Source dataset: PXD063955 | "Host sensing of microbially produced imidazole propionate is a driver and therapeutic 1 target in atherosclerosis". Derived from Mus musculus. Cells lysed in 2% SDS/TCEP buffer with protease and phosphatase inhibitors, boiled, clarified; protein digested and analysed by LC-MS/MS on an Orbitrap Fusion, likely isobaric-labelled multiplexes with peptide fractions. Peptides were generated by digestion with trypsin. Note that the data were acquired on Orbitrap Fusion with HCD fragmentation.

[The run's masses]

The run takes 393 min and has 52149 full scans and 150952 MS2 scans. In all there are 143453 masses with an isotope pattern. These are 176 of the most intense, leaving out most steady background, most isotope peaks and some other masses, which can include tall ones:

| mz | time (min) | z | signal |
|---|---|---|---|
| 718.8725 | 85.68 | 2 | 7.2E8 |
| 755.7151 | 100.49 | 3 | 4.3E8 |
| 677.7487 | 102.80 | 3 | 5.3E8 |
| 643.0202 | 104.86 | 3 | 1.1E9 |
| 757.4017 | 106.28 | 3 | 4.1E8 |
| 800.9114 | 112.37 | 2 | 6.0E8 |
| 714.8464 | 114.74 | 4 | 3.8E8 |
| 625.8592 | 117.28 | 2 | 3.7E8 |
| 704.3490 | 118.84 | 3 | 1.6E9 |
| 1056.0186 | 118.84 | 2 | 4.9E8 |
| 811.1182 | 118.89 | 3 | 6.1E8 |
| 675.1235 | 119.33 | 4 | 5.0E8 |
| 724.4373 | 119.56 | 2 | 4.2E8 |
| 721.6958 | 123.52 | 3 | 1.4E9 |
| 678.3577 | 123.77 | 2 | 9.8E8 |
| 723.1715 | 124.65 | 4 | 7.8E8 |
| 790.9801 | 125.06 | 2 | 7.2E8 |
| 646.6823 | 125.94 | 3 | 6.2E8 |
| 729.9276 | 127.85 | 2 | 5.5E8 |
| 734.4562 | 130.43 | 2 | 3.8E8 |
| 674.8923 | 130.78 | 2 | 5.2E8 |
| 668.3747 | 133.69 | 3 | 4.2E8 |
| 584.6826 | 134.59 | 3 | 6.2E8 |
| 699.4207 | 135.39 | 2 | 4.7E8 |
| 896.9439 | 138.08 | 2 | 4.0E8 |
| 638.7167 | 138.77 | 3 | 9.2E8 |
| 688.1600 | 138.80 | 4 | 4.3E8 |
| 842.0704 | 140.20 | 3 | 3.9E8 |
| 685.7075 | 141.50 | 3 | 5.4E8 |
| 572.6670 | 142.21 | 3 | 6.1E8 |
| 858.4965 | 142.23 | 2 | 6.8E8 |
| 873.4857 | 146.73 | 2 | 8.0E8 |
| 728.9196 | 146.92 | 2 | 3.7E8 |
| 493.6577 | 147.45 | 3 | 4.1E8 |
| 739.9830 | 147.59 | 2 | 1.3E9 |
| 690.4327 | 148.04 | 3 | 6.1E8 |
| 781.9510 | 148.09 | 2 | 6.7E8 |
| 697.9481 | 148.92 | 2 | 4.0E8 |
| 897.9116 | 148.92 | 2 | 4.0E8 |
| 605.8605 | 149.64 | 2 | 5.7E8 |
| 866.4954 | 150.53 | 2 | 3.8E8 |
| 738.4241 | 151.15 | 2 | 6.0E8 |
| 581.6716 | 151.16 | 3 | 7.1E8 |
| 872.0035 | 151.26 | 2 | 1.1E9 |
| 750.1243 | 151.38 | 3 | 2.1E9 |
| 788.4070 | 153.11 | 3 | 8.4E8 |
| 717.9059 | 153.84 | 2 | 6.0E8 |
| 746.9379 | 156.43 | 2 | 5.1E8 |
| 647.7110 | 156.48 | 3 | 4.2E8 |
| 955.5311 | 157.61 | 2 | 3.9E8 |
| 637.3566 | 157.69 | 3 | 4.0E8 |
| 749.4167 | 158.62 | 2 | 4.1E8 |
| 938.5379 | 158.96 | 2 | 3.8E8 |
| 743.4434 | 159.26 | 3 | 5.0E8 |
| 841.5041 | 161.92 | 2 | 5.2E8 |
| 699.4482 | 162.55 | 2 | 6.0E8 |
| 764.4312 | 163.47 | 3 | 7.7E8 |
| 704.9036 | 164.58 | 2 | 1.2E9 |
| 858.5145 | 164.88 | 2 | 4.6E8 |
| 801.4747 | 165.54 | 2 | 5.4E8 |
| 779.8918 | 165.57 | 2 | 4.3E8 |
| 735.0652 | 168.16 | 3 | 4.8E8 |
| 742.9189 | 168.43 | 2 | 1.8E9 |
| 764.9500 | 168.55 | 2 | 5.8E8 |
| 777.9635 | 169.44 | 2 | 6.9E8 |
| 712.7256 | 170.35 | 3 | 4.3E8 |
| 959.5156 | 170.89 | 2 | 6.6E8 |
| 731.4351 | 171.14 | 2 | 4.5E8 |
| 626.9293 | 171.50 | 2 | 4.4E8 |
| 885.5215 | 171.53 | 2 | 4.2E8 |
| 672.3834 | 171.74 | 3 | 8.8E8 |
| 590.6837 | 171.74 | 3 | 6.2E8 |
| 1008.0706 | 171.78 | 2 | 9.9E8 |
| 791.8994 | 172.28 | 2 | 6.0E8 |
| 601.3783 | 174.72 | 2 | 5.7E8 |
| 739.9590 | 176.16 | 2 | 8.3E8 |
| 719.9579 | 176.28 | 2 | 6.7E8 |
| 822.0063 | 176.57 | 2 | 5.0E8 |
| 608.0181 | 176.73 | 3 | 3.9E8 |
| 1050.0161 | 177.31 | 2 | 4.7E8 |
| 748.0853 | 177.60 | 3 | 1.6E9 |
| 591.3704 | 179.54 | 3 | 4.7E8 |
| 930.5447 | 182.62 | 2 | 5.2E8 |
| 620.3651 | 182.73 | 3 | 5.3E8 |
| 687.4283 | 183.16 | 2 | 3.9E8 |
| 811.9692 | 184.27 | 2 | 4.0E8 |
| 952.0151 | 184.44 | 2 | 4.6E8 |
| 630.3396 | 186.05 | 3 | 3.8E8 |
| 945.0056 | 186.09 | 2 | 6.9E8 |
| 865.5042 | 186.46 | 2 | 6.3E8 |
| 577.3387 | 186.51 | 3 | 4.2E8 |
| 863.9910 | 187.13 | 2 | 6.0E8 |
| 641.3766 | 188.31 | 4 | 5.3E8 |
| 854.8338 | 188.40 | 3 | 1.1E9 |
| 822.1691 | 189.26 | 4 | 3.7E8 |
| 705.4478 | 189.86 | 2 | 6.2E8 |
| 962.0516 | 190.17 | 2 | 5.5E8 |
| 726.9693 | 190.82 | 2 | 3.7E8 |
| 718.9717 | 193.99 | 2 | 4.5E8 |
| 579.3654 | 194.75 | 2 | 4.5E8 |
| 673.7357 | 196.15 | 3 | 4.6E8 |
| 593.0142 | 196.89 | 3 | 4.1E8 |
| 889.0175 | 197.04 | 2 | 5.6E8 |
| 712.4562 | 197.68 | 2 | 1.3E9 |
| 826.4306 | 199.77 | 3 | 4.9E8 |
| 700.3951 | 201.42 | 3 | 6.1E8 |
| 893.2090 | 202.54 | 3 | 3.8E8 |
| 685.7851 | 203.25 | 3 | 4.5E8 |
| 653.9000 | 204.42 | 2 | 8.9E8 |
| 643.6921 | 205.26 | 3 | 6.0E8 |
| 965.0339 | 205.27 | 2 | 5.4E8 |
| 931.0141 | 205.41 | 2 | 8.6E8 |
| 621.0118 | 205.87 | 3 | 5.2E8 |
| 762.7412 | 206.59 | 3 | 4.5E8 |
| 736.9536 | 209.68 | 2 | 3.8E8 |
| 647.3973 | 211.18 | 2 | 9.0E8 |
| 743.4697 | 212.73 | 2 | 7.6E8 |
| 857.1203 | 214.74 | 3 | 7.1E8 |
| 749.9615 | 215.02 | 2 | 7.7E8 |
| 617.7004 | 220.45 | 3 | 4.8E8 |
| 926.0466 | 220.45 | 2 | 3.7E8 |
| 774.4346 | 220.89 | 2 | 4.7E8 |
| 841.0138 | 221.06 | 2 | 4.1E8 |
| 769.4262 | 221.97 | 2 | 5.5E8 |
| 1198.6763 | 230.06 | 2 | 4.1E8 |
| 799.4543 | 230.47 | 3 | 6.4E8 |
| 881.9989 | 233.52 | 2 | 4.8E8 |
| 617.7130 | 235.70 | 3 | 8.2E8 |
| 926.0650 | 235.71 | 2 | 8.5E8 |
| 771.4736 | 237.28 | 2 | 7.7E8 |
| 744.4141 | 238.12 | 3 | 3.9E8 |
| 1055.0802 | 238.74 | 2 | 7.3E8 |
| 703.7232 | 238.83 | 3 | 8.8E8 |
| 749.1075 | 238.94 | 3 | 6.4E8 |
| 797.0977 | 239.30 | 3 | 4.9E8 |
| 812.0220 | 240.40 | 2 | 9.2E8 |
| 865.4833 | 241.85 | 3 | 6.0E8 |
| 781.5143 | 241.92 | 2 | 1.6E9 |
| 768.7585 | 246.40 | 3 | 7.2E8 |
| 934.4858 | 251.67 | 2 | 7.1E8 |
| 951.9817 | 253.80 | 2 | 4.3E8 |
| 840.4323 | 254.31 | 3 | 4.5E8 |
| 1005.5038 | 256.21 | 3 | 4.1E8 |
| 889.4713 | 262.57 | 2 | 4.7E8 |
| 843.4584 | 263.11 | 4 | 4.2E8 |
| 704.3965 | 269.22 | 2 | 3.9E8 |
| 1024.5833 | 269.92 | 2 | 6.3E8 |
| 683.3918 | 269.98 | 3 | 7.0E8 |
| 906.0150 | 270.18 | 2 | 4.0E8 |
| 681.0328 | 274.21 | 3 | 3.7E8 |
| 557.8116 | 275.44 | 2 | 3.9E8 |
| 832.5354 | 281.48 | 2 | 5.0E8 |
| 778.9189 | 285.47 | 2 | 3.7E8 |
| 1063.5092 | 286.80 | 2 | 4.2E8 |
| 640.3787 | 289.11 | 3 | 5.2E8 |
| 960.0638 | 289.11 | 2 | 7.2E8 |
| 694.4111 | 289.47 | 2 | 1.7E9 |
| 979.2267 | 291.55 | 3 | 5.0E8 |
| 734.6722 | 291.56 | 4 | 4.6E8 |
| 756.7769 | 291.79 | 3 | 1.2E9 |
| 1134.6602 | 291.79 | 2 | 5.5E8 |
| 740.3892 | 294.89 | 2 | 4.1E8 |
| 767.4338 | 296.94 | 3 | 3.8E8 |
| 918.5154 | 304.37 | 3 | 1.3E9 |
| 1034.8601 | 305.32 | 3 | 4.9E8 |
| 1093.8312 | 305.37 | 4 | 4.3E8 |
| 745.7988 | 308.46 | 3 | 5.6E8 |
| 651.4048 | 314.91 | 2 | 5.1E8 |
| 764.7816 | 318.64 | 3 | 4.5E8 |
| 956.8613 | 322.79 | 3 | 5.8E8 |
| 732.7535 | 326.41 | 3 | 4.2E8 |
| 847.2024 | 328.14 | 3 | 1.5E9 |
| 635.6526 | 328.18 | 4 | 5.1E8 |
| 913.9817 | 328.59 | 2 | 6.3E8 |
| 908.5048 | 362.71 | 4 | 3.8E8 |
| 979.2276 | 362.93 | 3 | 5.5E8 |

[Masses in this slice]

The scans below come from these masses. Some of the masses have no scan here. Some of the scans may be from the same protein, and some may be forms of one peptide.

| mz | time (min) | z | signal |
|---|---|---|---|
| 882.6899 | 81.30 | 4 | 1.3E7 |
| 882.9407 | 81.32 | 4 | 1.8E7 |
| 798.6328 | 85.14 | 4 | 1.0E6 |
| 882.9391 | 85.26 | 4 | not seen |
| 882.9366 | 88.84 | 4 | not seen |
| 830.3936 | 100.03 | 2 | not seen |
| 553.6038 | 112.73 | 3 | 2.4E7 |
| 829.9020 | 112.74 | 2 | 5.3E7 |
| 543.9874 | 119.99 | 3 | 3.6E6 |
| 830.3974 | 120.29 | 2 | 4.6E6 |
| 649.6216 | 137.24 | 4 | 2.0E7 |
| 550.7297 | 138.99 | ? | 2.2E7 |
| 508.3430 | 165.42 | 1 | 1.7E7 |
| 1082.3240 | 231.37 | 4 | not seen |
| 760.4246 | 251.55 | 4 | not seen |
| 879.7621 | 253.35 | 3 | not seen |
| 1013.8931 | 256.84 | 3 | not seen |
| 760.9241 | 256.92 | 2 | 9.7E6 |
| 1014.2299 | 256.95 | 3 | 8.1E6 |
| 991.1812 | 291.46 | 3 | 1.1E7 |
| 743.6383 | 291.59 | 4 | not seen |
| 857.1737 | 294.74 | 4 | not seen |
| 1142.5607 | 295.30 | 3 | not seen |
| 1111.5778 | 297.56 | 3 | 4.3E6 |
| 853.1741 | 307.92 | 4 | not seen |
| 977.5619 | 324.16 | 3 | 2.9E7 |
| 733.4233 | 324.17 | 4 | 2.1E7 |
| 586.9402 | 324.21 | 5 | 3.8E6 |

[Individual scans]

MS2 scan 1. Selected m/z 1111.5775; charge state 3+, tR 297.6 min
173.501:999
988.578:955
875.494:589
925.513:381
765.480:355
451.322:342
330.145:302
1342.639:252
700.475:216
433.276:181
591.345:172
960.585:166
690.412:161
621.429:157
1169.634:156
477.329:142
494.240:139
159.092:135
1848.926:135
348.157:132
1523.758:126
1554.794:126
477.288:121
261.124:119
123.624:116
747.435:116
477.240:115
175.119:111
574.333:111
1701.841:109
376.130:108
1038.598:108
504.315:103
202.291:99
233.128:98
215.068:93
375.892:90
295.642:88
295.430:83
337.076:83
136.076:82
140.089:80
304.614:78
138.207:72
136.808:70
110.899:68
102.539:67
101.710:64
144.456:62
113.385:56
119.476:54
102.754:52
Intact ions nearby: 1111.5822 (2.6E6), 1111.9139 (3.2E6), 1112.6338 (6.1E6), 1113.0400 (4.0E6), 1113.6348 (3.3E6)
Best hit: [TMTpro]-QASVGAGIPYSVPAWSC[Carbamidomethyl]QMIC[Carbamidomethyl]GSGLK[TMTpro]
Estimated confidence: 99%
Next best: none
Protein: Acetyl-CoA acetyltransferase, cytosolic (Acat2, Q8CAY6)
Matched peaks: 988.578 b8; 875.494 b7; 925.513 y6; 765.480 y5; 451.322 y1; 330.145 internal PYS-H2O; 433.276 b1; 591.345 b3; 960.585 a8; 690.412 b4; 621.429 y3; 1169.634 y8; 159.092 imm W; 348.157 internal PYS; 261.124 internal PY; 747.435 b5; 376.130 internal SC[Carbamidomethyl]Q; 1038.598 y7; 504.315 b2; 233.128 internal PY-CO; 136.076 imm Y

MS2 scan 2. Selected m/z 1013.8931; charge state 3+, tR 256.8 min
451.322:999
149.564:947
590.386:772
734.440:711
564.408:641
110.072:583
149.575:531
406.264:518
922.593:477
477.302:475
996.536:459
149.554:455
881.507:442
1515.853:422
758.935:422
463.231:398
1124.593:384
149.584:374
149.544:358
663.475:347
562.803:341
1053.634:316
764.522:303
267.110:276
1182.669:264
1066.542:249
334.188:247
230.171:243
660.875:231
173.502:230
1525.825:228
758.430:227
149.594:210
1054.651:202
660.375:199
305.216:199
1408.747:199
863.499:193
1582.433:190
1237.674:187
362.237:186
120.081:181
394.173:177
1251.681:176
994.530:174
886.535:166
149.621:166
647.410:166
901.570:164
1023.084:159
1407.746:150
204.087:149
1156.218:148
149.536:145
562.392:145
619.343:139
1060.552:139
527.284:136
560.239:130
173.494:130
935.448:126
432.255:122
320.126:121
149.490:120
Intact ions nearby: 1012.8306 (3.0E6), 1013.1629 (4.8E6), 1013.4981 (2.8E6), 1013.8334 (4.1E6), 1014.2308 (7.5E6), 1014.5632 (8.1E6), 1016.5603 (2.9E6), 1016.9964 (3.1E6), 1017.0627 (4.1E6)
Best hit: [TMTpro]-TAIGSFN[Deamidated]GALSTVPVHEMGTTVIK[TMTpro]
Estimated confidence: 99%
Next best: none
Protein: Acetyl-CoA acetyltransferase, cytosolic (Acat2, Q8CAY6)
Matched peaks: 451.322 y1; 590.386 b3; 734.440 b5; 564.408 y2; 110.072 imm H; 406.264 b1; 922.593 y6; 477.302 b2; 996.536 b7; 881.507 b6; 1515.853 y11; 463.231 internal PVHE; 1124.593 b9; 663.475 y3; 1053.634 y7; 764.522 y4; 267.110 internal HE; 1182.669 y8; 334.188 internal PVH; 660.875 y9++ isotope; 758.430 y11++; 660.375 y9++; 305.216 whole tag; 1408.747 b12-NH3; 863.499 b6-H2O; 1237.674 b10; 120.081 imm F; 647.410 b4; 1407.746 b12-H2O; 562.392 a3; 320.126 internal FN[Deamidated]G

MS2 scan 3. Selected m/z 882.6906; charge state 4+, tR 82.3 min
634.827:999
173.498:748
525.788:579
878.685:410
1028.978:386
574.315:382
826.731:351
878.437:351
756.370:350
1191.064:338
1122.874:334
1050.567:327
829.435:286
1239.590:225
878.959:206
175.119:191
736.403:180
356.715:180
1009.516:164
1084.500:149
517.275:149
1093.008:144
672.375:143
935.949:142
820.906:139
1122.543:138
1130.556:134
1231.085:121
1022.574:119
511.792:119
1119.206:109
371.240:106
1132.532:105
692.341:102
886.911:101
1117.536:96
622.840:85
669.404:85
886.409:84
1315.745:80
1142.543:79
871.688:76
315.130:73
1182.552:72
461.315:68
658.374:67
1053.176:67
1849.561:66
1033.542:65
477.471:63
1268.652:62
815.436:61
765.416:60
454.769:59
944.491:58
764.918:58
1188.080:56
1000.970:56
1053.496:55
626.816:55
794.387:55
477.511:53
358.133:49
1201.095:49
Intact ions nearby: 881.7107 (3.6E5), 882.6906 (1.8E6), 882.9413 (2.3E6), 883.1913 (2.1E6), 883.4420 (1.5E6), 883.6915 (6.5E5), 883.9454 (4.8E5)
Best hit: [TMTpro]-RPQYSNPPVQGEVMEGADNQGAGEQGRPVR
Estimated confidence: 99%
Next best: none
Protein: Y-box-binding protein 1 (Ybx1, P62960)
Matched peaks: 634.827 y12++; 525.788 b6++; 878.685 precursor-NH3++++ isotope; 1028.978 y20++; 574.315 b7++; 826.731 y24+++; 878.437 precursor-NH3++++; 756.370 y15++; 1191.064 y23++; 1050.567 b6; 829.435 b12++; 1239.590 y24++; 175.119 y1; 736.403 b10++; 356.715 y6++; 1009.516 y10-NH3; 1084.500 y21-NH3++; 517.275 b6-NH3++; 1093.008 y21++; 672.375 b9++; 935.949 y18++; 1130.556 b18++; 1231.085 y24-NH3++; 1022.574 a6; 371.240 y3; 692.341 y13++; 886.911 y17++ isotope; 622.840 b8++; 669.404 b3-NH3; 886.409 y17++; 1142.543 y22++; 315.130 internal QGE; 1182.552 y23-NH3++; 461.315 b1; 1053.176 b27+++; 1033.542 b6-NH3; 1268.652 y12; 765.416 b11++ isotope; 944.491 b14++; 764.918 b11++; 794.387 y23+++; 358.133 internal DNQ

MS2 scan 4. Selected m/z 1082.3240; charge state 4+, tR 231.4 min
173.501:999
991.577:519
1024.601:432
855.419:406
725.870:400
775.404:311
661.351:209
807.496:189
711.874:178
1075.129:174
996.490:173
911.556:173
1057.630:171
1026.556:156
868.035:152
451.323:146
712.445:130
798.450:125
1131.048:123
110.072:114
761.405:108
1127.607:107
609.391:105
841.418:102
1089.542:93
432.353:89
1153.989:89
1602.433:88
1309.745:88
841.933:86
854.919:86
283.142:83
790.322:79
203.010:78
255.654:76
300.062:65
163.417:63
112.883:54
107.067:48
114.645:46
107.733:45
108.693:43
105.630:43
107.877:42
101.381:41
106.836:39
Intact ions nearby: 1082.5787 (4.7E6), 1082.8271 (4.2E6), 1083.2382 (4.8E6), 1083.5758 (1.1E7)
Best hit: [TMTpro]-AFQFVETHGEVC[Carbamidomethyl]PANWTPESPTIK[TMTpro]PSPTASK[TMTpro]
Estimated confidence: 99%
Next best: none
Protein: Thioredoxin-dependent peroxide reductase, mitochondrial (Prdx3, P20108)
Matched peaks: 991.577 y7; 1024.601 y14++; 855.419 b12++; 725.870 b10++; 775.404 b11++; 661.351 b9++; 807.496 y5; 1075.129 y15++; 996.490 b15++; 911.556 y12++; 1026.556 b6; 868.035 y11++; 451.323 y1; 712.445 y8++; 798.450 b4; 1131.048 b17-H2O++; 110.072 imm H; 1127.607 b7; 609.391 y3; 1089.542 b16++; 283.142 internal PAN

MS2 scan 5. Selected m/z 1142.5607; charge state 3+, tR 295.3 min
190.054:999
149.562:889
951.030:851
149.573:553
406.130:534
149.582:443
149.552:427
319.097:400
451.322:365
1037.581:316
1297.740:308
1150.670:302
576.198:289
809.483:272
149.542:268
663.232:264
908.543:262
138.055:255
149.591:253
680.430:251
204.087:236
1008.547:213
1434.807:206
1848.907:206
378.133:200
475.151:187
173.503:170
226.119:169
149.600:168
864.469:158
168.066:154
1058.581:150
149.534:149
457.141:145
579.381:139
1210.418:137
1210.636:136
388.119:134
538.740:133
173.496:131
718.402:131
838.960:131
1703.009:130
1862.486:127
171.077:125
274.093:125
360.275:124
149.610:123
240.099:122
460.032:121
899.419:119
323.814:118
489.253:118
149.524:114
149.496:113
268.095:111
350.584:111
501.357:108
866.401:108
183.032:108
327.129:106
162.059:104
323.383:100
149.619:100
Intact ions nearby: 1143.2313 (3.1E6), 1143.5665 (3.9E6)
Best hit: [Acetyl]-M[Oxidation]ESSTSSSGSALGAVDPQLQHFIEVETQK[TMTpro]
Estimated confidence: 99%
Next best: none
Protein: Mitochondrial import inner membrane translocase subunit Tim8 A (Timm8a1, Q9WVA2)
Matched peaks: 190.054 b1; 951.030 y13++; 406.130 b3; 319.097 b2; 451.322 y1; 1037.581 y6; 1297.740 y8; 1150.670 y7; 576.198 b5-H2O; 663.232 b6-H2O; 908.543 y5; 680.430 y3; 1008.547 y14++; 1434.807 y9; 378.133 a3; 475.151 b4-H2O; 226.119 internal PQ; 579.381 y2; 388.119 b3-H2O; 162.059 a1

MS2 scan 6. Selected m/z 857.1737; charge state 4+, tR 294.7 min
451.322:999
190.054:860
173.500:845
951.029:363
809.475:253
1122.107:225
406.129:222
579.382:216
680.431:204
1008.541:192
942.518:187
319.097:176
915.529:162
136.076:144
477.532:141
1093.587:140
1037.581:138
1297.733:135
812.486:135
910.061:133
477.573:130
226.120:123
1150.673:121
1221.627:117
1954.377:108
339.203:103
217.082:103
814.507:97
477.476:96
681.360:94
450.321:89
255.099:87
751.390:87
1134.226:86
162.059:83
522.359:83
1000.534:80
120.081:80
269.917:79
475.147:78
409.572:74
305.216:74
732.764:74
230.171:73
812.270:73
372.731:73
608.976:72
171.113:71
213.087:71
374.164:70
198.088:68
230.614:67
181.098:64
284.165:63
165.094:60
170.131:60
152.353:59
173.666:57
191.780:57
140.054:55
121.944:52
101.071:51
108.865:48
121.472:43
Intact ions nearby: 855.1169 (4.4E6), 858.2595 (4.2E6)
The same neutral mass as scan 5, in a different charge state. Recurring here: scan 5's y1, y2, y3, y6, y7, y8, y13++ and y14++.
Best hit: [Acetyl]-M[Oxidation]ESSTSSSGSALGAVDPQLQHFIEVETQK[TMTpro]
Estimated confidence: 99%
Next best: none
Protein: Mitochondrial import inner membrane translocase subunit Tim8 A (Timm8a1, Q9WVA2)
Matched peaks: 451.322 y1; 190.054 b1; 951.029 y13++; 809.475 y4; 1122.107 y17++; 406.129 b3; 579.382 y2; 680.431 y3; 1008.541 y14++; 942.518 y13-NH3++; 319.097 b2; 1093.587 y16++; 1037.581 y6; 1297.733 y8; 226.120 internal PQ; 1150.673 y7; 339.203 internal PQL; 217.082 internal ES; 255.099 b2-CH4SO; 751.390 internal PQLQHF; 162.059 a1; 120.081 imm F; 475.147 b4-H2O; 305.216 whole tag; 171.113 internal LG; 213.087 internal DP; 101.071 imm Q

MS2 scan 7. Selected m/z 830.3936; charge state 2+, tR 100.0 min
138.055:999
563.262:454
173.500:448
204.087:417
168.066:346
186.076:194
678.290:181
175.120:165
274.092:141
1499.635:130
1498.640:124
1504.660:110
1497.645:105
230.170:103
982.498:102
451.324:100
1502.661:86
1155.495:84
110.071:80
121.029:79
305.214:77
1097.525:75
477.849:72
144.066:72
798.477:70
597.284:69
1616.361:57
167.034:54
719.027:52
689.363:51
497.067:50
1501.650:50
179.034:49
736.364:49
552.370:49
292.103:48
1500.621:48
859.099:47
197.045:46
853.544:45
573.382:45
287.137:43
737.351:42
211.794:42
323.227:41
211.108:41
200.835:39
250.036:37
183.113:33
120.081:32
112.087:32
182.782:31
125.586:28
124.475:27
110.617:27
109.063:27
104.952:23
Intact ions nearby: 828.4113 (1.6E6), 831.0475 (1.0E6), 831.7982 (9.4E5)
Best hit: [TMTpro]-AEAC[Carbamidomethyl]FVN[Deamidated]C[Carbamidomethyl]VER
Estimated confidence: 99%
Next best: none
Protein: Mitochondrial import inner membrane translocase subunit Tim8 A (Timm8a1, Q9WVA2)
Matched peaks: 563.262 y4; 678.290 y5; 175.120 y1; 982.498 b6; 1155.495 y9; 305.214 whole tag; 1097.525 b7; 736.364 b4; 287.137 y2-NH3; 120.081 imm F; 112.087 imm R-NH3

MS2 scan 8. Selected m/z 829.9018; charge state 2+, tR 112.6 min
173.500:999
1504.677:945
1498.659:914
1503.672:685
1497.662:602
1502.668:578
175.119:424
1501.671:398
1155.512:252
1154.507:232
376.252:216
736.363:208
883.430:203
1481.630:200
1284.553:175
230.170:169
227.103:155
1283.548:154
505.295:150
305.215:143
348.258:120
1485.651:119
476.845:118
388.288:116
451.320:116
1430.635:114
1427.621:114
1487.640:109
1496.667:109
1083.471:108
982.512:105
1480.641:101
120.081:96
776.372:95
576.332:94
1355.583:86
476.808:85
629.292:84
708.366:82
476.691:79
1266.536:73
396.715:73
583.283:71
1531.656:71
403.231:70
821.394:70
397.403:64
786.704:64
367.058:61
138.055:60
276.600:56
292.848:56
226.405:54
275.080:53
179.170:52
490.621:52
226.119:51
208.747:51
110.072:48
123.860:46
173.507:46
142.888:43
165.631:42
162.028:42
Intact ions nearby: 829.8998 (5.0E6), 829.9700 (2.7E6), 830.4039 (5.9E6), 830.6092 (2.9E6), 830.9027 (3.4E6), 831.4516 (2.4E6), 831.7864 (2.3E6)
Against scan 7, the neutral mass is about 0.98 Da lighter. The peaks in common include scan 7's b4 and y1. Shifted by that mass: scan 7's y9 to 1154.507.
Best hit: [TMTpro]-AEAC[Carbamidomethyl]FVNC[Carbamidomethyl]VER
Estimated confidence: 99%
Next best: none
Protein: Mitochondrial import inner membrane translocase subunit Tim8 A (Timm8a1, Q9WVA2)
Matched peaks: 175.119 y1; 1155.512 y9 isotope; 1154.507 y9; 376.252 b1; 736.363 b4; 883.430 b5; 1284.553 y10 isotope; 1283.548 y10; 505.295 b2; 305.215 whole tag; 348.258 a1; 1083.471 y8; 120.081 imm F; 776.372 y6; 576.332 b3; 708.366 a4; 1266.536 y10-NH3; 403.231 y3; 821.394 precursor-NH3++

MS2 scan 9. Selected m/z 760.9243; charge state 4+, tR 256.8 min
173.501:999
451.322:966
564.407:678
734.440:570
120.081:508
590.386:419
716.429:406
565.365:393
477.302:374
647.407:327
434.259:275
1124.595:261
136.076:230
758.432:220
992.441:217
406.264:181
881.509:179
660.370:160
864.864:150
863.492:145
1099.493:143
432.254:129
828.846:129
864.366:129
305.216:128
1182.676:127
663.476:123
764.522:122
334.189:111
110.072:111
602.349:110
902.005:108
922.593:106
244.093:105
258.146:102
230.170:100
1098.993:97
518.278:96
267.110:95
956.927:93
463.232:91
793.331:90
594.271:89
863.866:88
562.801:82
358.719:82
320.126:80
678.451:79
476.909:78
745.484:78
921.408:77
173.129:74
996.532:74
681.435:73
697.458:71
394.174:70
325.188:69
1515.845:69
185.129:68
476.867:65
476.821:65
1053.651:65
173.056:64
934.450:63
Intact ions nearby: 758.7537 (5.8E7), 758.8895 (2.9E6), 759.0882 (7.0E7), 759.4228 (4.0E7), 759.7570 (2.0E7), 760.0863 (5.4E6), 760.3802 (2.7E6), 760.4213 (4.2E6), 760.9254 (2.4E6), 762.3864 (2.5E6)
Best hit: [TMTpro]-TAIGSFN[Deamidated]GALSTVPVHEMGTTVIK[TMTpro] at M+1
Estimated confidence: 90%
Next best: none
Protein: Acetyl-CoA acetyltransferase, cytosolic (Acat2, Q8CAY6)
Matched peaks: 451.322 y1; 564.407 y2; 734.440 b5; 120.081 imm F; 590.386 b3; 716.429 b5-H2O; 477.302 b2; 647.407 b4; 1124.595 b9; 758.432 y11++; 406.264 b1; 881.509 b6; 660.370 y9++; 863.492 b6-H2O; 305.216 whole tag; 1182.676 y8; 663.476 y3; 764.522 y4; 334.189 internal PVH; 110.072 imm H; 902.005 y14++; 922.593 y6; 244.093 internal N[Deamidated]GA; 258.146 internal IGS; 267.110 internal HE; 463.232 internal PVHE; 594.271 internal PVHEM; 320.126 internal FN[Deamidated]G; 996.532 b7; 1515.845 y11; 185.129 internal AI; 173.056 internal N[Deamidated]G

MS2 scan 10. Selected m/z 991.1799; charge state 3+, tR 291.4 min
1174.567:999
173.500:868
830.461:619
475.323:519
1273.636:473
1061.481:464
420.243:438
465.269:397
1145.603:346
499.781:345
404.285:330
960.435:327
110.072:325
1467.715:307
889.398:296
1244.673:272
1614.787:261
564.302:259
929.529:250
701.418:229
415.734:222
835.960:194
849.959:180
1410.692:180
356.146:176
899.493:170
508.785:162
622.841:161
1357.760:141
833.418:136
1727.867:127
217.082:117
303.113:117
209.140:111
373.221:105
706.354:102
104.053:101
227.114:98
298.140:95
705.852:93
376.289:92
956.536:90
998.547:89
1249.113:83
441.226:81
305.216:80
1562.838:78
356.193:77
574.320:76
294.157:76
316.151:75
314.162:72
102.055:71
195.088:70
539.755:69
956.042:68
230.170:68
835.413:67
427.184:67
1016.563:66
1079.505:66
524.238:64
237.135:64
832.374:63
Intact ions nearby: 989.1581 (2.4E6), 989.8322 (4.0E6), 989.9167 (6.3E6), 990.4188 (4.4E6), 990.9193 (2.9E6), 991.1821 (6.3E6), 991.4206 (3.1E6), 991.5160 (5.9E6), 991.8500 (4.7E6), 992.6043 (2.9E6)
Best hit: [TMTpro]-VAPEEVSEVIFGHVLTAGC[Carbamidomethyl]GQNPTR
Estimated confidence: 99%
Next best: none
Protein: Acetyl-CoA acetyltransferase, cytosolic (Acat2, Q8CAY6)
Matched peaks: 1174.567 y11; 830.461 b5; 475.323 b2; 1273.636 y12; 1061.481 y10; 1145.603 b8; 404.285 b1; 960.435 y9; 110.072 imm H; 1467.715 y14; 889.398 y8; 1244.673 b9; 1614.787 y15; 929.529 b6; 701.418 b4; 849.959 b13++; 1410.692 y13; 356.146 internal PEE; 899.493 b14++; 1357.760 b10; 1727.867 y16; 217.082 internal SE; 209.140 internal HV-CO; 373.221 y3; 706.354 y13++ isotope; 298.140 internal APE; 705.852 y13++; 376.289 a1; 956.536 b15++ isotope; 998.547 b7-H2O; 1249.113 y23++; 441.226 internal FGHV; 305.216 whole tag; 356.193 y3-NH3; 294.157 internal GHV; 316.151 internal EVS; 102.055 imm E; 195.088 internal GH; 956.042 b15++; 427.184 internal APEE; 1016.563 b7; 237.135 internal HV; 832.374 y7

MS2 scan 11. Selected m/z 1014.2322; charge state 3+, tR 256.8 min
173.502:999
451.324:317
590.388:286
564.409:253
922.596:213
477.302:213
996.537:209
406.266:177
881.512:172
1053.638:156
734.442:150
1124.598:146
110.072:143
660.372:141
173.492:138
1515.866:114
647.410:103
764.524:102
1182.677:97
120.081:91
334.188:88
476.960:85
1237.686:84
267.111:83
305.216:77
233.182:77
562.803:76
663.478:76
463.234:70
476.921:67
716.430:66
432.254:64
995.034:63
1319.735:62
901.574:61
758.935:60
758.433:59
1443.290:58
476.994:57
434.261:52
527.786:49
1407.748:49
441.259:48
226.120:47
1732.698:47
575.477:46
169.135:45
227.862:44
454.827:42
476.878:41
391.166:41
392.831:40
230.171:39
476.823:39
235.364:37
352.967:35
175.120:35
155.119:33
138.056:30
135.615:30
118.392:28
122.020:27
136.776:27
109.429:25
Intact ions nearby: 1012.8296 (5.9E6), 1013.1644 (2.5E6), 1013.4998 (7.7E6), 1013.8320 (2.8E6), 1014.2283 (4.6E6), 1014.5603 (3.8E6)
Best hit: [TMTpro]-TAIGSFN[Deamidated]GALSTVPVHEMGTTVIK[TMTpro] at M+1
Estimated confidence: 90%
Next best: none
Protein: Acetyl-CoA acetyltransferase, cytosolic (Acat2, Q8CAY6)
Matched peaks: 451.324 y1; 590.388 b3; 564.409 y2; 922.596 y6; 477.302 b2; 996.537 b7; 406.266 b1; 881.512 b6; 1053.638 y7; 734.442 b5; 1124.598 b9; 110.072 imm H; 660.372 y9++; 1515.866 y11; 647.410 b4; 764.524 y4; 1182.677 y8; 120.081 imm F; 334.188 internal PVH; 1237.686 b10; 267.111 internal HE; 305.216 whole tag; 663.478 y3; 463.234 internal PVHE; 716.430 b5-H2O; 1319.735 y9; 758.935 y11++ isotope; 758.433 y11++; 1407.748 b12-H2O; 391.166 internal FN[Deamidated]GA

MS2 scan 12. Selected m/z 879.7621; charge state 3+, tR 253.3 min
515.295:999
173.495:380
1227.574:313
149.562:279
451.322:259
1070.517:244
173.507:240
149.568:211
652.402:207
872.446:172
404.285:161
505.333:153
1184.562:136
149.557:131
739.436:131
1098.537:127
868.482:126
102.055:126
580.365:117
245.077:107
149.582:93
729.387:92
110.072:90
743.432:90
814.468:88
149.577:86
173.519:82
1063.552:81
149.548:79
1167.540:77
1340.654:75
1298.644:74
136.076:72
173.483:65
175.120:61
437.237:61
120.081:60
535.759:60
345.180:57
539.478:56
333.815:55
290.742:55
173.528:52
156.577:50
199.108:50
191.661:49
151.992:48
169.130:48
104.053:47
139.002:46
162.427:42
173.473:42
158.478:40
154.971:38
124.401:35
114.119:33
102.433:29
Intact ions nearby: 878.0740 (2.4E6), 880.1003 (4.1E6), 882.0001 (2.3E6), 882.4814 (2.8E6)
Best hit: [TMTpro]-VTFSEDDEIINPEDVDPSVGR
Estimated confidence: 90%
Next best: none
Protein: Nuclear inhibitor of protein phosphatase 1 (Ppp1r8, Q8R3G1)
Matched peaks: 515.295 y5; 1227.574 b8; 1070.517 y10; 652.402 b3; 404.285 b1; 505.333 b2; 1184.562 y11; 739.436 b4; 1098.537 b7; 868.482 b5; 102.055 imm E; 245.077 internal ED; 729.387 y7; 1167.540 y11-NH3; 1340.654 b9; 175.120 y1; 120.081 imm F; 535.759 y10++

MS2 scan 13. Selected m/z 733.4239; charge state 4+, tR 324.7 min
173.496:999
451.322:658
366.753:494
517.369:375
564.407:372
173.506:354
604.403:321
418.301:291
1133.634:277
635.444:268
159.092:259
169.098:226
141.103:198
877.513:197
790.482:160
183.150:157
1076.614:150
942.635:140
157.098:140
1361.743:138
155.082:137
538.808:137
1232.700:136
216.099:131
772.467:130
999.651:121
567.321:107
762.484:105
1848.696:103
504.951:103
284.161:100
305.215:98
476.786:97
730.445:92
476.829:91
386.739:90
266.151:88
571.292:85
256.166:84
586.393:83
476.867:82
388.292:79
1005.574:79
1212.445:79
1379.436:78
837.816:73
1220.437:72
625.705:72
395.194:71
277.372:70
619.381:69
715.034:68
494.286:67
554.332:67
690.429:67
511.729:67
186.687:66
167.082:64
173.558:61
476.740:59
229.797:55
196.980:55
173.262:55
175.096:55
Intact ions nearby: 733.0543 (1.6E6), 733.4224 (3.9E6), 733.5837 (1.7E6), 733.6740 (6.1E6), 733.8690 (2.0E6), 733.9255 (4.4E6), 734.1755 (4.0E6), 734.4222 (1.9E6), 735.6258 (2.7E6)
Best hit: [TMTpro]-IVSWSQAGVEPSVMGVGPIPAIK[TMTpro]
Estimated confidence: 99%
Next best: none
Protein: Acetyl-CoA acetyltransferase, cytosolic (Acat2, Q8CAY6)
Matched peaks: 451.322 y1; 366.753 y4++; 517.369 b2; 564.407 y2; 604.403 b3; 418.301 b1; 1133.634 b8; 635.444 y3; 159.092 imm W; 169.098 internal PA; 141.103 internal PA-CO; 877.513 b5; 790.482 b4; 1076.614 b7; 942.635 y6; 157.098 internal GV; 1361.743 b10; 155.082 internal GP; 1232.700 b9; 216.099 internal SQ; 772.467 b4-H2O; 999.651 y7; 762.484 a4; 284.161 internal PSV; 305.215 whole tag; 266.151 internal PSV-H2O; 571.292 internal PSVMGV; 586.393 b3-H2O; 1005.574 b6

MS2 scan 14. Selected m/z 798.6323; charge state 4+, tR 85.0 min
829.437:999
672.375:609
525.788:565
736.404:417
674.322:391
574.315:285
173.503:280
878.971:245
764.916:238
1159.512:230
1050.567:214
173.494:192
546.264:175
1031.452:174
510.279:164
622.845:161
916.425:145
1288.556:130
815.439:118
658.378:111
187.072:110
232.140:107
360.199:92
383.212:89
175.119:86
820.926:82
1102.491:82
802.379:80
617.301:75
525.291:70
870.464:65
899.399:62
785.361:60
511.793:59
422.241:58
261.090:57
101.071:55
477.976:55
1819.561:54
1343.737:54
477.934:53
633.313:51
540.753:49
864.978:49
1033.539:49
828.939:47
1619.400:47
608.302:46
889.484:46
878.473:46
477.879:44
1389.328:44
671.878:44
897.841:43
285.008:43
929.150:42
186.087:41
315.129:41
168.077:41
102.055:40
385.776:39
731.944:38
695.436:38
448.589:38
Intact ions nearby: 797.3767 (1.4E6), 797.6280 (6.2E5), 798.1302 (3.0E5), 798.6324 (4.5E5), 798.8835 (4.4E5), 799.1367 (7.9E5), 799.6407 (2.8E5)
Against scan 3, the neutral mass is about 336.23 Da lighter. Recurring here: scan 3's b6++, b7++, b8++, b9++, b10++, b11++, b12++ and y1.
Best hit: [TMTpro]-RPQYSNPPVQGEVM[Oxidation]EGADNQGAGEQGR
Estimated confidence: 99%
Next best: none
Protein: Y-box-binding protein 1 (Ybx1, P62960)
Matched peaks: 829.437 b12++; 672.375 b9++; 525.788 b6++; 736.404 b10++; 674.322 y7; 574.315 b7++; 878.971 b13++; 764.916 b11++; 1159.512 y12; 1050.567 b6; 546.264 y5; 1031.452 y10; 622.845 b8++; 916.425 y9; 1288.556 y13; 187.072 internal GE; 232.140 y2; 360.199 y3; 175.119 y1; 820.926 b12-NH3++; 1102.491 y11; 802.379 y8; 617.301 y6; 870.464 b13-NH3++; 899.399 y9-NH3; 785.361 y8-NH3; 422.241 internal PPVQ; 101.071 imm Q; 1343.737 b9; 1033.539 b6-NH3; 608.302 internal PPVQGE; 186.087 internal QG; 315.129 internal QGE; 102.055 imm E

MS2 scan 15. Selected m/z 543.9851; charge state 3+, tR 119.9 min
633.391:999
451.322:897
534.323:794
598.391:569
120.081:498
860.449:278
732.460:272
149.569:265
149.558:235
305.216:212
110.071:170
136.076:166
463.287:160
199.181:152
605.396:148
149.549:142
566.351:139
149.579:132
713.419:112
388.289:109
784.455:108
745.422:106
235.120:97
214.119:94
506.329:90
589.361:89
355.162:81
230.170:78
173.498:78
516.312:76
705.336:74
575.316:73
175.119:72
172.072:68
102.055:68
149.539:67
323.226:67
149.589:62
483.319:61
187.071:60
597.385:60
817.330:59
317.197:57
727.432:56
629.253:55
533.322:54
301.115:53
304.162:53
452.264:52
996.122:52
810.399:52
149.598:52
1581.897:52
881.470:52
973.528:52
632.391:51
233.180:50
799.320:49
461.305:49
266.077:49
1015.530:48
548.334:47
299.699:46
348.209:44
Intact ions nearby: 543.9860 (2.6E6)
Best hit: [TMTpro]-GTAVVNGEFK[TMTpro]
Estimated confidence: 99%
Next best: none
Protein: Thioredoxin-dependent peroxide reductase, mitochondrial (Prdx3, P20108)
Matched peaks: 633.391 b4; 451.322 y1; 534.323 b3; 598.391 y2; 120.081 imm F; 732.460 b5; 305.216 whole tag; 463.287 b2; 605.396 a4; 784.455 y4; 214.119 internal VN; 506.329 a3; 516.312 b3-H2O; 172.072 internal NG; 102.055 imm E; 187.071 internal GE; 727.432 y3; 301.115 internal NGE; 881.470 y5-NH3; 299.699 y2++

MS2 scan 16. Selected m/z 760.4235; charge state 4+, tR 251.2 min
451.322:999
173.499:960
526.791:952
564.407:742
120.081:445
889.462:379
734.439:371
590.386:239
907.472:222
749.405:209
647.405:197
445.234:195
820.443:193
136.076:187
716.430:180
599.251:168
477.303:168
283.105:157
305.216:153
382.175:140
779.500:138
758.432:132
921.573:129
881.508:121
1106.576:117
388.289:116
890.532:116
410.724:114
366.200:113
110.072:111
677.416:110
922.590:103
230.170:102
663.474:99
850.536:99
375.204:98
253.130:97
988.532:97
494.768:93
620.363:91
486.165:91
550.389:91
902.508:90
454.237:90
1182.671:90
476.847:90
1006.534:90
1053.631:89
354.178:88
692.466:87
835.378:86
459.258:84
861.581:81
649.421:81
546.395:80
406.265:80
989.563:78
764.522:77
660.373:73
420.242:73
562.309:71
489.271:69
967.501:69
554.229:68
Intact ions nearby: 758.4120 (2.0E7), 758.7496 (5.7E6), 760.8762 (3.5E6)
Compared with scan 2, this peptide measures about 0.99 Da lighter. The peaks in common include that scan's y2, y3, y4, y6, y7, y8, y9++ and y11++.
Best hit: [TMTpro]-TAIGSFNGALSTVPVHEMGTTVIK[TMTpro]
Estimated confidence: 90%
Next best: none
Protein: Acetyl-CoA acetyltransferase, cytosolic (Acat2, Q8CAY6)
Matched peaks: 451.322 y1; 564.407 y2; 120.081 imm F; 734.439 b5; 590.386 b3; 647.405 b4; 716.430 b5-H2O; 477.303 b2; 305.216 whole tag; 758.432 y11++; 881.508 b6; 1106.576 b9-NH3; 110.072 imm H; 922.590 y6; 663.474 y3; 1182.671 y8; 1053.631 y7; 546.395 y2-H2O; 406.265 b1; 764.522 y4; 660.373 y9++

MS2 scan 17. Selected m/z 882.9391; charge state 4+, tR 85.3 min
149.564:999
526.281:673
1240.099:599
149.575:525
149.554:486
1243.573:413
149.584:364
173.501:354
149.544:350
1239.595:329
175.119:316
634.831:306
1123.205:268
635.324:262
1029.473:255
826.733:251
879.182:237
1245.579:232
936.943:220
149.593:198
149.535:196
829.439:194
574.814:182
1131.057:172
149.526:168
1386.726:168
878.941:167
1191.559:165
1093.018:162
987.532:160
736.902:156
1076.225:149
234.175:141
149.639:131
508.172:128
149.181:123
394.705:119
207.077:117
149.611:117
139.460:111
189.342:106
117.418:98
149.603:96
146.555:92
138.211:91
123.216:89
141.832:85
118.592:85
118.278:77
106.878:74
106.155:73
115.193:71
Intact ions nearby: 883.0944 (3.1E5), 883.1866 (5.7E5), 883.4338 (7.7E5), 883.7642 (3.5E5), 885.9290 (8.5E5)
Best hit: [TMTpro]-RPQYSN[Deamidated]PPVQGEVMEGADNQGAGEQGRPVR
Estimated confidence: 40%
Next best: [TMTpro]-RPQ[Deamidated]YSNPPVQGEVMEGADNQGAGEQGRPVR, probability 15%
Protein: Y-box-binding protein 1 (Ybx1, P62960), if the peptide is right
Matched peaks for the first candidate: 526.281 b6++; 1240.099 y24++ isotope; 1243.573 b20-NH3++; 1239.595 y24++; 175.119 y1; 634.831 y12++; 826.733 y24+++; 574.814 b7++; 1131.057 b18++; 1093.018 y21++; 736.902 b10++

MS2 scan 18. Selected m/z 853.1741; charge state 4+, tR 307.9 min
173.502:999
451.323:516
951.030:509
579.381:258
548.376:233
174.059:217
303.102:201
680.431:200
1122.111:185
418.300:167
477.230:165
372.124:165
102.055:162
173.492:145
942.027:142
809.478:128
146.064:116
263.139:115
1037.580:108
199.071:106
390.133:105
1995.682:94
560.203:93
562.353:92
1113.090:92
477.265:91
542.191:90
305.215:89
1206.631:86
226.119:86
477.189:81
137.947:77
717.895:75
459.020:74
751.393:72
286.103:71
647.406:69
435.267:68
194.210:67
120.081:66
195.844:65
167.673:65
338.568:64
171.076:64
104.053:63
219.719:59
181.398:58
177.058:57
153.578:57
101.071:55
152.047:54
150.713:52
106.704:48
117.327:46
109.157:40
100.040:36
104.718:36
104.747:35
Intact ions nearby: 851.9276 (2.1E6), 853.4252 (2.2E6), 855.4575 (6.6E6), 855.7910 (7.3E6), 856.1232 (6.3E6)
Against scan 5, the neutral mass is about 15.99 Da lighter. The peaks in common include that scan's y1, y2, y3, y6 and y13++. Moved by the same mass: scan 5's b1 to 174.059, b2 to 303.102, b3 to 390.133.
Best hit: [Acetyl]-MESSTSSSGSALGAVDPQLQHFIEVETQK[TMTpro]
Estimated confidence: 90%
Next best: none
Protein: Mitochondrial import inner membrane translocase subunit Tim8 A (Timm8a1, Q9WVA2)
Matched peaks: 451.323 y1; 951.030 y13++; 579.381 y2; 174.059 b1; 303.102 b2; 680.431 y3; 1122.111 y17++; 372.124 b3-H2O; 102.055 imm E; 942.027 y13-H2O++; 809.478 y4; 146.064 a1; 1037.580 y6; 390.133 b3; 560.203 b5-H2O; 562.353 y2-NH3; 1113.090 y17-H2O++; 305.215 whole tag; 226.119 internal PQ; 717.895 y9++; 751.393 internal PQLQHF; 120.081 imm F; 104.053 imm M; 101.071 imm Q

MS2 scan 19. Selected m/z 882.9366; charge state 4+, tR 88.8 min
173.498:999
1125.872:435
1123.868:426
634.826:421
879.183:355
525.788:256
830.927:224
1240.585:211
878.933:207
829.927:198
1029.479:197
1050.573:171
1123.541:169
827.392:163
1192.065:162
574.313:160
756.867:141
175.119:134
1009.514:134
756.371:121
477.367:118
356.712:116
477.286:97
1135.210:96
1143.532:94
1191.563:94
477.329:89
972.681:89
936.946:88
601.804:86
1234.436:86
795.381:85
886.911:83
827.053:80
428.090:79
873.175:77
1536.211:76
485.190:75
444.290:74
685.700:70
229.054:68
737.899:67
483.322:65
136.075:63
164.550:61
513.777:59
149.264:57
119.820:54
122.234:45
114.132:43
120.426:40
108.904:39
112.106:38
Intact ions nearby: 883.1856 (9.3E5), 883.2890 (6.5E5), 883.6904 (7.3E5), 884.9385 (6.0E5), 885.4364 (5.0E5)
Against scan 3, the neutral mass is about 0.98 Da heavier. The peaks in common include scan 3's b6, b6++, b7++, y1, y6++, y12++ and y15++. Shifted by that mass, divided by the ion's charge: that scan's b12++ to 829.927, y23++ to 1191.563, y24+++ to 827.053.
Best hit: [TMTpro]-RPQYSNPPVQ[Deamidated]GEVMEGADNQGAGEQGRPVR
Estimated confidence: 65%
Next best: none
Protein: Y-box-binding protein 1 (Ybx1, P62960), if the peptide is right
Matched peaks: 634.826 y12++; 525.788 b6++; 829.927 b12++; 1050.573 b6; 827.392 y24+++ isotope; 1192.065 y23++ isotope; 574.313 b7++; 756.867 y15++ isotope; 175.119 y1; 1009.514 b15++; 756.371 y15++; 356.712 y6++; 1191.563 y23++; 827.053 y24+++; 136.075 imm Y; 513.777 y10++

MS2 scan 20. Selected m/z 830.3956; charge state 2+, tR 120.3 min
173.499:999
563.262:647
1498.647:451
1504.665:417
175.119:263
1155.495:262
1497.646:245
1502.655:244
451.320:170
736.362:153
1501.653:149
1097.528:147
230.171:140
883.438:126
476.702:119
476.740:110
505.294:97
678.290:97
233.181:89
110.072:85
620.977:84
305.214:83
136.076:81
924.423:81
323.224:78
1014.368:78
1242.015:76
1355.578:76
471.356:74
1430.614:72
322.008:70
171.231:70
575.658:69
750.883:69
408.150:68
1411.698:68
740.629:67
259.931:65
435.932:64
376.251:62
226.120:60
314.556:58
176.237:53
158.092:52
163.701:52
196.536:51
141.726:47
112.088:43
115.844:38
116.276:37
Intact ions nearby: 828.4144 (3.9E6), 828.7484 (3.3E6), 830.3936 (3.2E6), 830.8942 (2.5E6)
The same precursor as scan 7, but 20 min later. Shared peaks include scan 7's b4, b7, y1, y4, y5 and y9.
Best hit: [TMTpro]-AEAC[Carbamidomethyl]FVN[Deamidated]C[Carbamidomethyl]VER
Estimated confidence: 99%
Next best: none
Protein: Mitochondrial import inner membrane translocase subunit Tim8 A (Timm8a1, Q9WVA2)
Matched peaks: 563.262 y4; 175.119 y1; 1155.495 y9; 736.362 b4; 1097.528 b7; 883.438 b5; 505.294 b2; 678.290 y5; 305.214 whole tag; 924.423 y7; 376.251 b1; 158.092 y1-NH3; 112.088 imm R-NH3

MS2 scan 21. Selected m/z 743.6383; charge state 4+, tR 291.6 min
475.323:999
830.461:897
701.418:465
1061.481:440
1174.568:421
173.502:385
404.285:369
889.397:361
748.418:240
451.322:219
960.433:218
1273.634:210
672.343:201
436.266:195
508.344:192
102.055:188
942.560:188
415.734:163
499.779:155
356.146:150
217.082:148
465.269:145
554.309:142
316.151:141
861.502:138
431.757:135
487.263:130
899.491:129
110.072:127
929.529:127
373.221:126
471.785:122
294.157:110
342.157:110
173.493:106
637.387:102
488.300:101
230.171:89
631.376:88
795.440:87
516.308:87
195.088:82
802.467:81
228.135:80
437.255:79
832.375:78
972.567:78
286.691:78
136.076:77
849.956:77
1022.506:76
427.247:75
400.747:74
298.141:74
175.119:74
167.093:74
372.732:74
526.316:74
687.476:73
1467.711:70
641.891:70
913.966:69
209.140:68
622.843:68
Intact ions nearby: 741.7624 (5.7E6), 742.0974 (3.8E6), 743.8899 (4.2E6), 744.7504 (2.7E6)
Same neutral mass as scan 10, at another charge and at about the same time. The peaks in common include that scan's y3, y7, y8, y9, y10, y11, y12 and y14.
Best hit: [TMTpro]-VAPEEVSEVIFGHVLTAGC[Carbamidomethyl]GQNPTR
Estimated confidence: 99%
Next best: none
Protein: Acetyl-CoA acetyltransferase, cytosolic (Acat2, Q8CAY6)
Matched peaks: 475.323 b2; 830.461 b5; 701.418 b4; 1061.481 y10; 1174.568 y11; 404.285 b1; 889.397 y8; 960.433 y9; 1273.634 y12; 672.343 y6; 102.055 imm E; 356.146 internal PEE; 217.082 internal SE; 316.151 internal EVS; 487.263 y4; 899.491 b14++; 110.072 imm H; 929.529 b6; 373.221 y3; 294.157 internal GHV; 342.157 internal FGH; 195.088 internal GH; 802.467 a5; 832.375 y7; 849.956 b13++; 298.141 internal APE; 175.119 y1; 167.093 internal GH-CO; 1467.711 y14; 913.966 y17++

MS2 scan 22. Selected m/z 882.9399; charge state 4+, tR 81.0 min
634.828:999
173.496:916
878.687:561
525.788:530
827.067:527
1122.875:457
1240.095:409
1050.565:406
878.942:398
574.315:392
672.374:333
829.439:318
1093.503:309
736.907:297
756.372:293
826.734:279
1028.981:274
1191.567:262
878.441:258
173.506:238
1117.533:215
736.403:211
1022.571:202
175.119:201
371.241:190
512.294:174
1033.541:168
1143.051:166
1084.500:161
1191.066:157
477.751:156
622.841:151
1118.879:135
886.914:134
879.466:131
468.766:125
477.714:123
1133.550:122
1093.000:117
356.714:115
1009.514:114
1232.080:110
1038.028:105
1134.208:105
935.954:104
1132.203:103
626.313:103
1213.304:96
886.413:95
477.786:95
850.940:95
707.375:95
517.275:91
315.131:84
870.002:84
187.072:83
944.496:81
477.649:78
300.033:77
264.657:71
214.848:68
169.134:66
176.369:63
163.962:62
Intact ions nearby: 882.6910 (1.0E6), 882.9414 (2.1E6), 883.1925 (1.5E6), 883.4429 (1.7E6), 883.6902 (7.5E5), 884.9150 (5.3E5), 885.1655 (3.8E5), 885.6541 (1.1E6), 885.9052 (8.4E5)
Best hit: [TMTpro]-RPQYSNPPVQGEVMEGADNQGAGEQGRPVR at M+1
Estimated confidence: 90%
Next best: none
Protein: Y-box-binding protein 1 (Ybx1, P62960)
Matched peaks: 634.828 y12++; 878.687 precursor-NH3++++ isotope; 525.788 b6++; 827.067 y24+++ isotope; 1050.565 b6; 878.942 precursor-NH3++++ 2nd isotope; 574.315 b7++; 672.374 b9++; 829.439 b12++; 1093.503 y21++ isotope; 736.907 b10++ isotope; 756.372 y15++; 826.734 y24+++; 1028.981 y20++; 1191.567 y23++ isotope; 878.441 precursor-NH3++++; 736.403 b10++; 1022.571 a6; 175.119 y1; 371.241 y3; 1033.541 b6-NH3; 1084.500 y21-NH3++; 1191.066 y23++; 622.841 b8++; 886.914 y17++ isotope; 468.766 b5++; 1093.000 y21++; 356.714 y6++; 1009.514 y10-NH3; 935.954 y18++; 626.313 y12-NH3++; 886.413 y17++; 517.275 b6-NH3++; 315.131 internal QGE; 187.072 internal GE; 944.496 b14++

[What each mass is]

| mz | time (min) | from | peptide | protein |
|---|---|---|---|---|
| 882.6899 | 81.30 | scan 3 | [TMTpro]-RPQYSNPPVQGEVMEGADNQGAGEQGRPVR | Ybx1 |
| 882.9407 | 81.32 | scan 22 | [TMTpro]-RPQYSNPPVQGEVMEGADNQGAGEQGRPVR at M+1 | Ybx1 |
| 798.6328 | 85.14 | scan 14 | [TMTpro]-RPQYSNPPVQGEVM[Oxidation]EGADNQGAGEQGR | Ybx1 |
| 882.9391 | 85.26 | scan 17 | [TMTpro]-RPQYSN[Deamidated]PPVQGEVMEGADNQGAGEQGRPVR (only a guess) | Ybx1, if the peptide is right |
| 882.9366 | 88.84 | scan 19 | [TMTpro]-RPQYSNPPVQ[Deamidated]GEVMEGADNQGAGEQGRPVR (uncertain) | Ybx1, if the peptide is right |
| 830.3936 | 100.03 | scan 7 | [TMTpro]-AEAC[Carbamidomethyl]FVN[Deamidated]C[Carbamidomethyl]VER | Timm8a1 |
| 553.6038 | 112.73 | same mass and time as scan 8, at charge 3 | [TMTpro]-AEAC[Carbamidomethyl]FVNC[Carbamidomethyl]VER | Timm8a1 |
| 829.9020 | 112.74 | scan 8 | [TMTpro]-AEAC[Carbamidomethyl]FVNC[Carbamidomethyl]VER | Timm8a1 |
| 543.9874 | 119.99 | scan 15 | [TMTpro]-GTAVVNGEFK[TMTpro] | Prdx3 |
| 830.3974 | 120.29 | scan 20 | [TMTpro]-AEAC[Carbamidomethyl]FVN[Deamidated]C[Carbamidomethyl]VER | Timm8a1 |
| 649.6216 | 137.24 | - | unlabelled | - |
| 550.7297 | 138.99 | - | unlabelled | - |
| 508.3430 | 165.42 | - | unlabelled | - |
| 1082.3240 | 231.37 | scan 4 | [TMTpro]-AFQFVETHGEVC[Carbamidomethyl]PANWTPESPTIK[TMTpro]PSPTASK[TMTpro] | Prdx3 |
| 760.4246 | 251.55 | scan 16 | [TMTpro]-TAIGSFNGALSTVPVHEMGTTVIK[TMTpro] | Acat2 |
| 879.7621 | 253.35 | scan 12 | [TMTpro]-VTFSEDDEIINPEDVDPSVGR | Ppp1r8 |
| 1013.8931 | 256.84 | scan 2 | [TMTpro]-TAIGSFN[Deamidated]GALSTVPVHEMGTTVIK[TMTpro] | Acat2 |
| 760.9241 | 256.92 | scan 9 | [TMTpro]-TAIGSFN[Deamidated]GALSTVPVHEMGTTVIK[TMTpro] at M+1 | Acat2 |
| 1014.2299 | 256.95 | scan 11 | [TMTpro]-TAIGSFN[Deamidated]GALSTVPVHEMGTTVIK[TMTpro] at M+1 | Acat2 |
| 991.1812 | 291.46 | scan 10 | [TMTpro]-VAPEEVSEVIFGHVLTAGC[Carbamidomethyl]GQNPTR | Acat2 |
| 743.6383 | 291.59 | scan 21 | [TMTpro]-VAPEEVSEVIFGHVLTAGC[Carbamidomethyl]GQNPTR | Acat2 |
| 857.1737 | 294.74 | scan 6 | [Acetyl]-M[Oxidation]ESSTSSSGSALGAVDPQLQHFIEVETQK[TMTpro] | Timm8a1 |
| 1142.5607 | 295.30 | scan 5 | [Acetyl]-M[Oxidation]ESSTSSSGSALGAVDPQLQHFIEVETQK[TMTpro] | Timm8a1 |
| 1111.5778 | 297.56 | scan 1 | [TMTpro]-QASVGAGIPYSVPAWSC[Carbamidomethyl]QMIC[Carbamidomethyl]GSGLK[TMTpro] | Acat2 |
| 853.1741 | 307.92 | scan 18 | [Acetyl]-MESSTSSSGSALGAVDPQLQHFIEVETQK[TMTpro] | Timm8a1 |
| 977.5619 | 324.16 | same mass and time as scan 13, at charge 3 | [TMTpro]-IVSWSQAGVEPSVMGVGPIPAIK[TMTpro] | Acat2 |
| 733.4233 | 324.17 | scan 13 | [TMTpro]-IVSWSQAGVEPSVMGVGPIPAIK[TMTpro] | Acat2 |
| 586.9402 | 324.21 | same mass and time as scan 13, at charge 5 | [TMTpro]-IVSWSQAGVEPSVMGVGPIPAIK[TMTpro] | Acat2 |

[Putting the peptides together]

- Scans 1, 2, 9, 10, 11, 13, 16 and 21: 4 peptides of Acetyl-CoA acetyltransferase, cytosolic (Acat2, Q8CAY6). These scans cover residues 16-39, 47-97 and 280-302 of its 397 residues.
- Scans 3, 14 and 22: 2 peptides of Y-box-binding protein 1 (Ybx1, P62960). These scans cover residues 203-232 of its 322 residues. Scans 17 and 19 may belong here too.
- Scans 4 and 15: 2 peptides of Thioredoxin-dependent peroxide reductase, mitochondrial (Prdx3, P20108). These scans cover residues 75-84 and 219-249 of its 257 residues.
- Scans 5, 6, 7, 8, 18 and 20: 2 peptides of Mitochondrial import inner membrane translocase subunit Tim8 A (Timm8a1, Q9WVA2). These scans cover residues 1-29 and 59-69 of its 97 residues.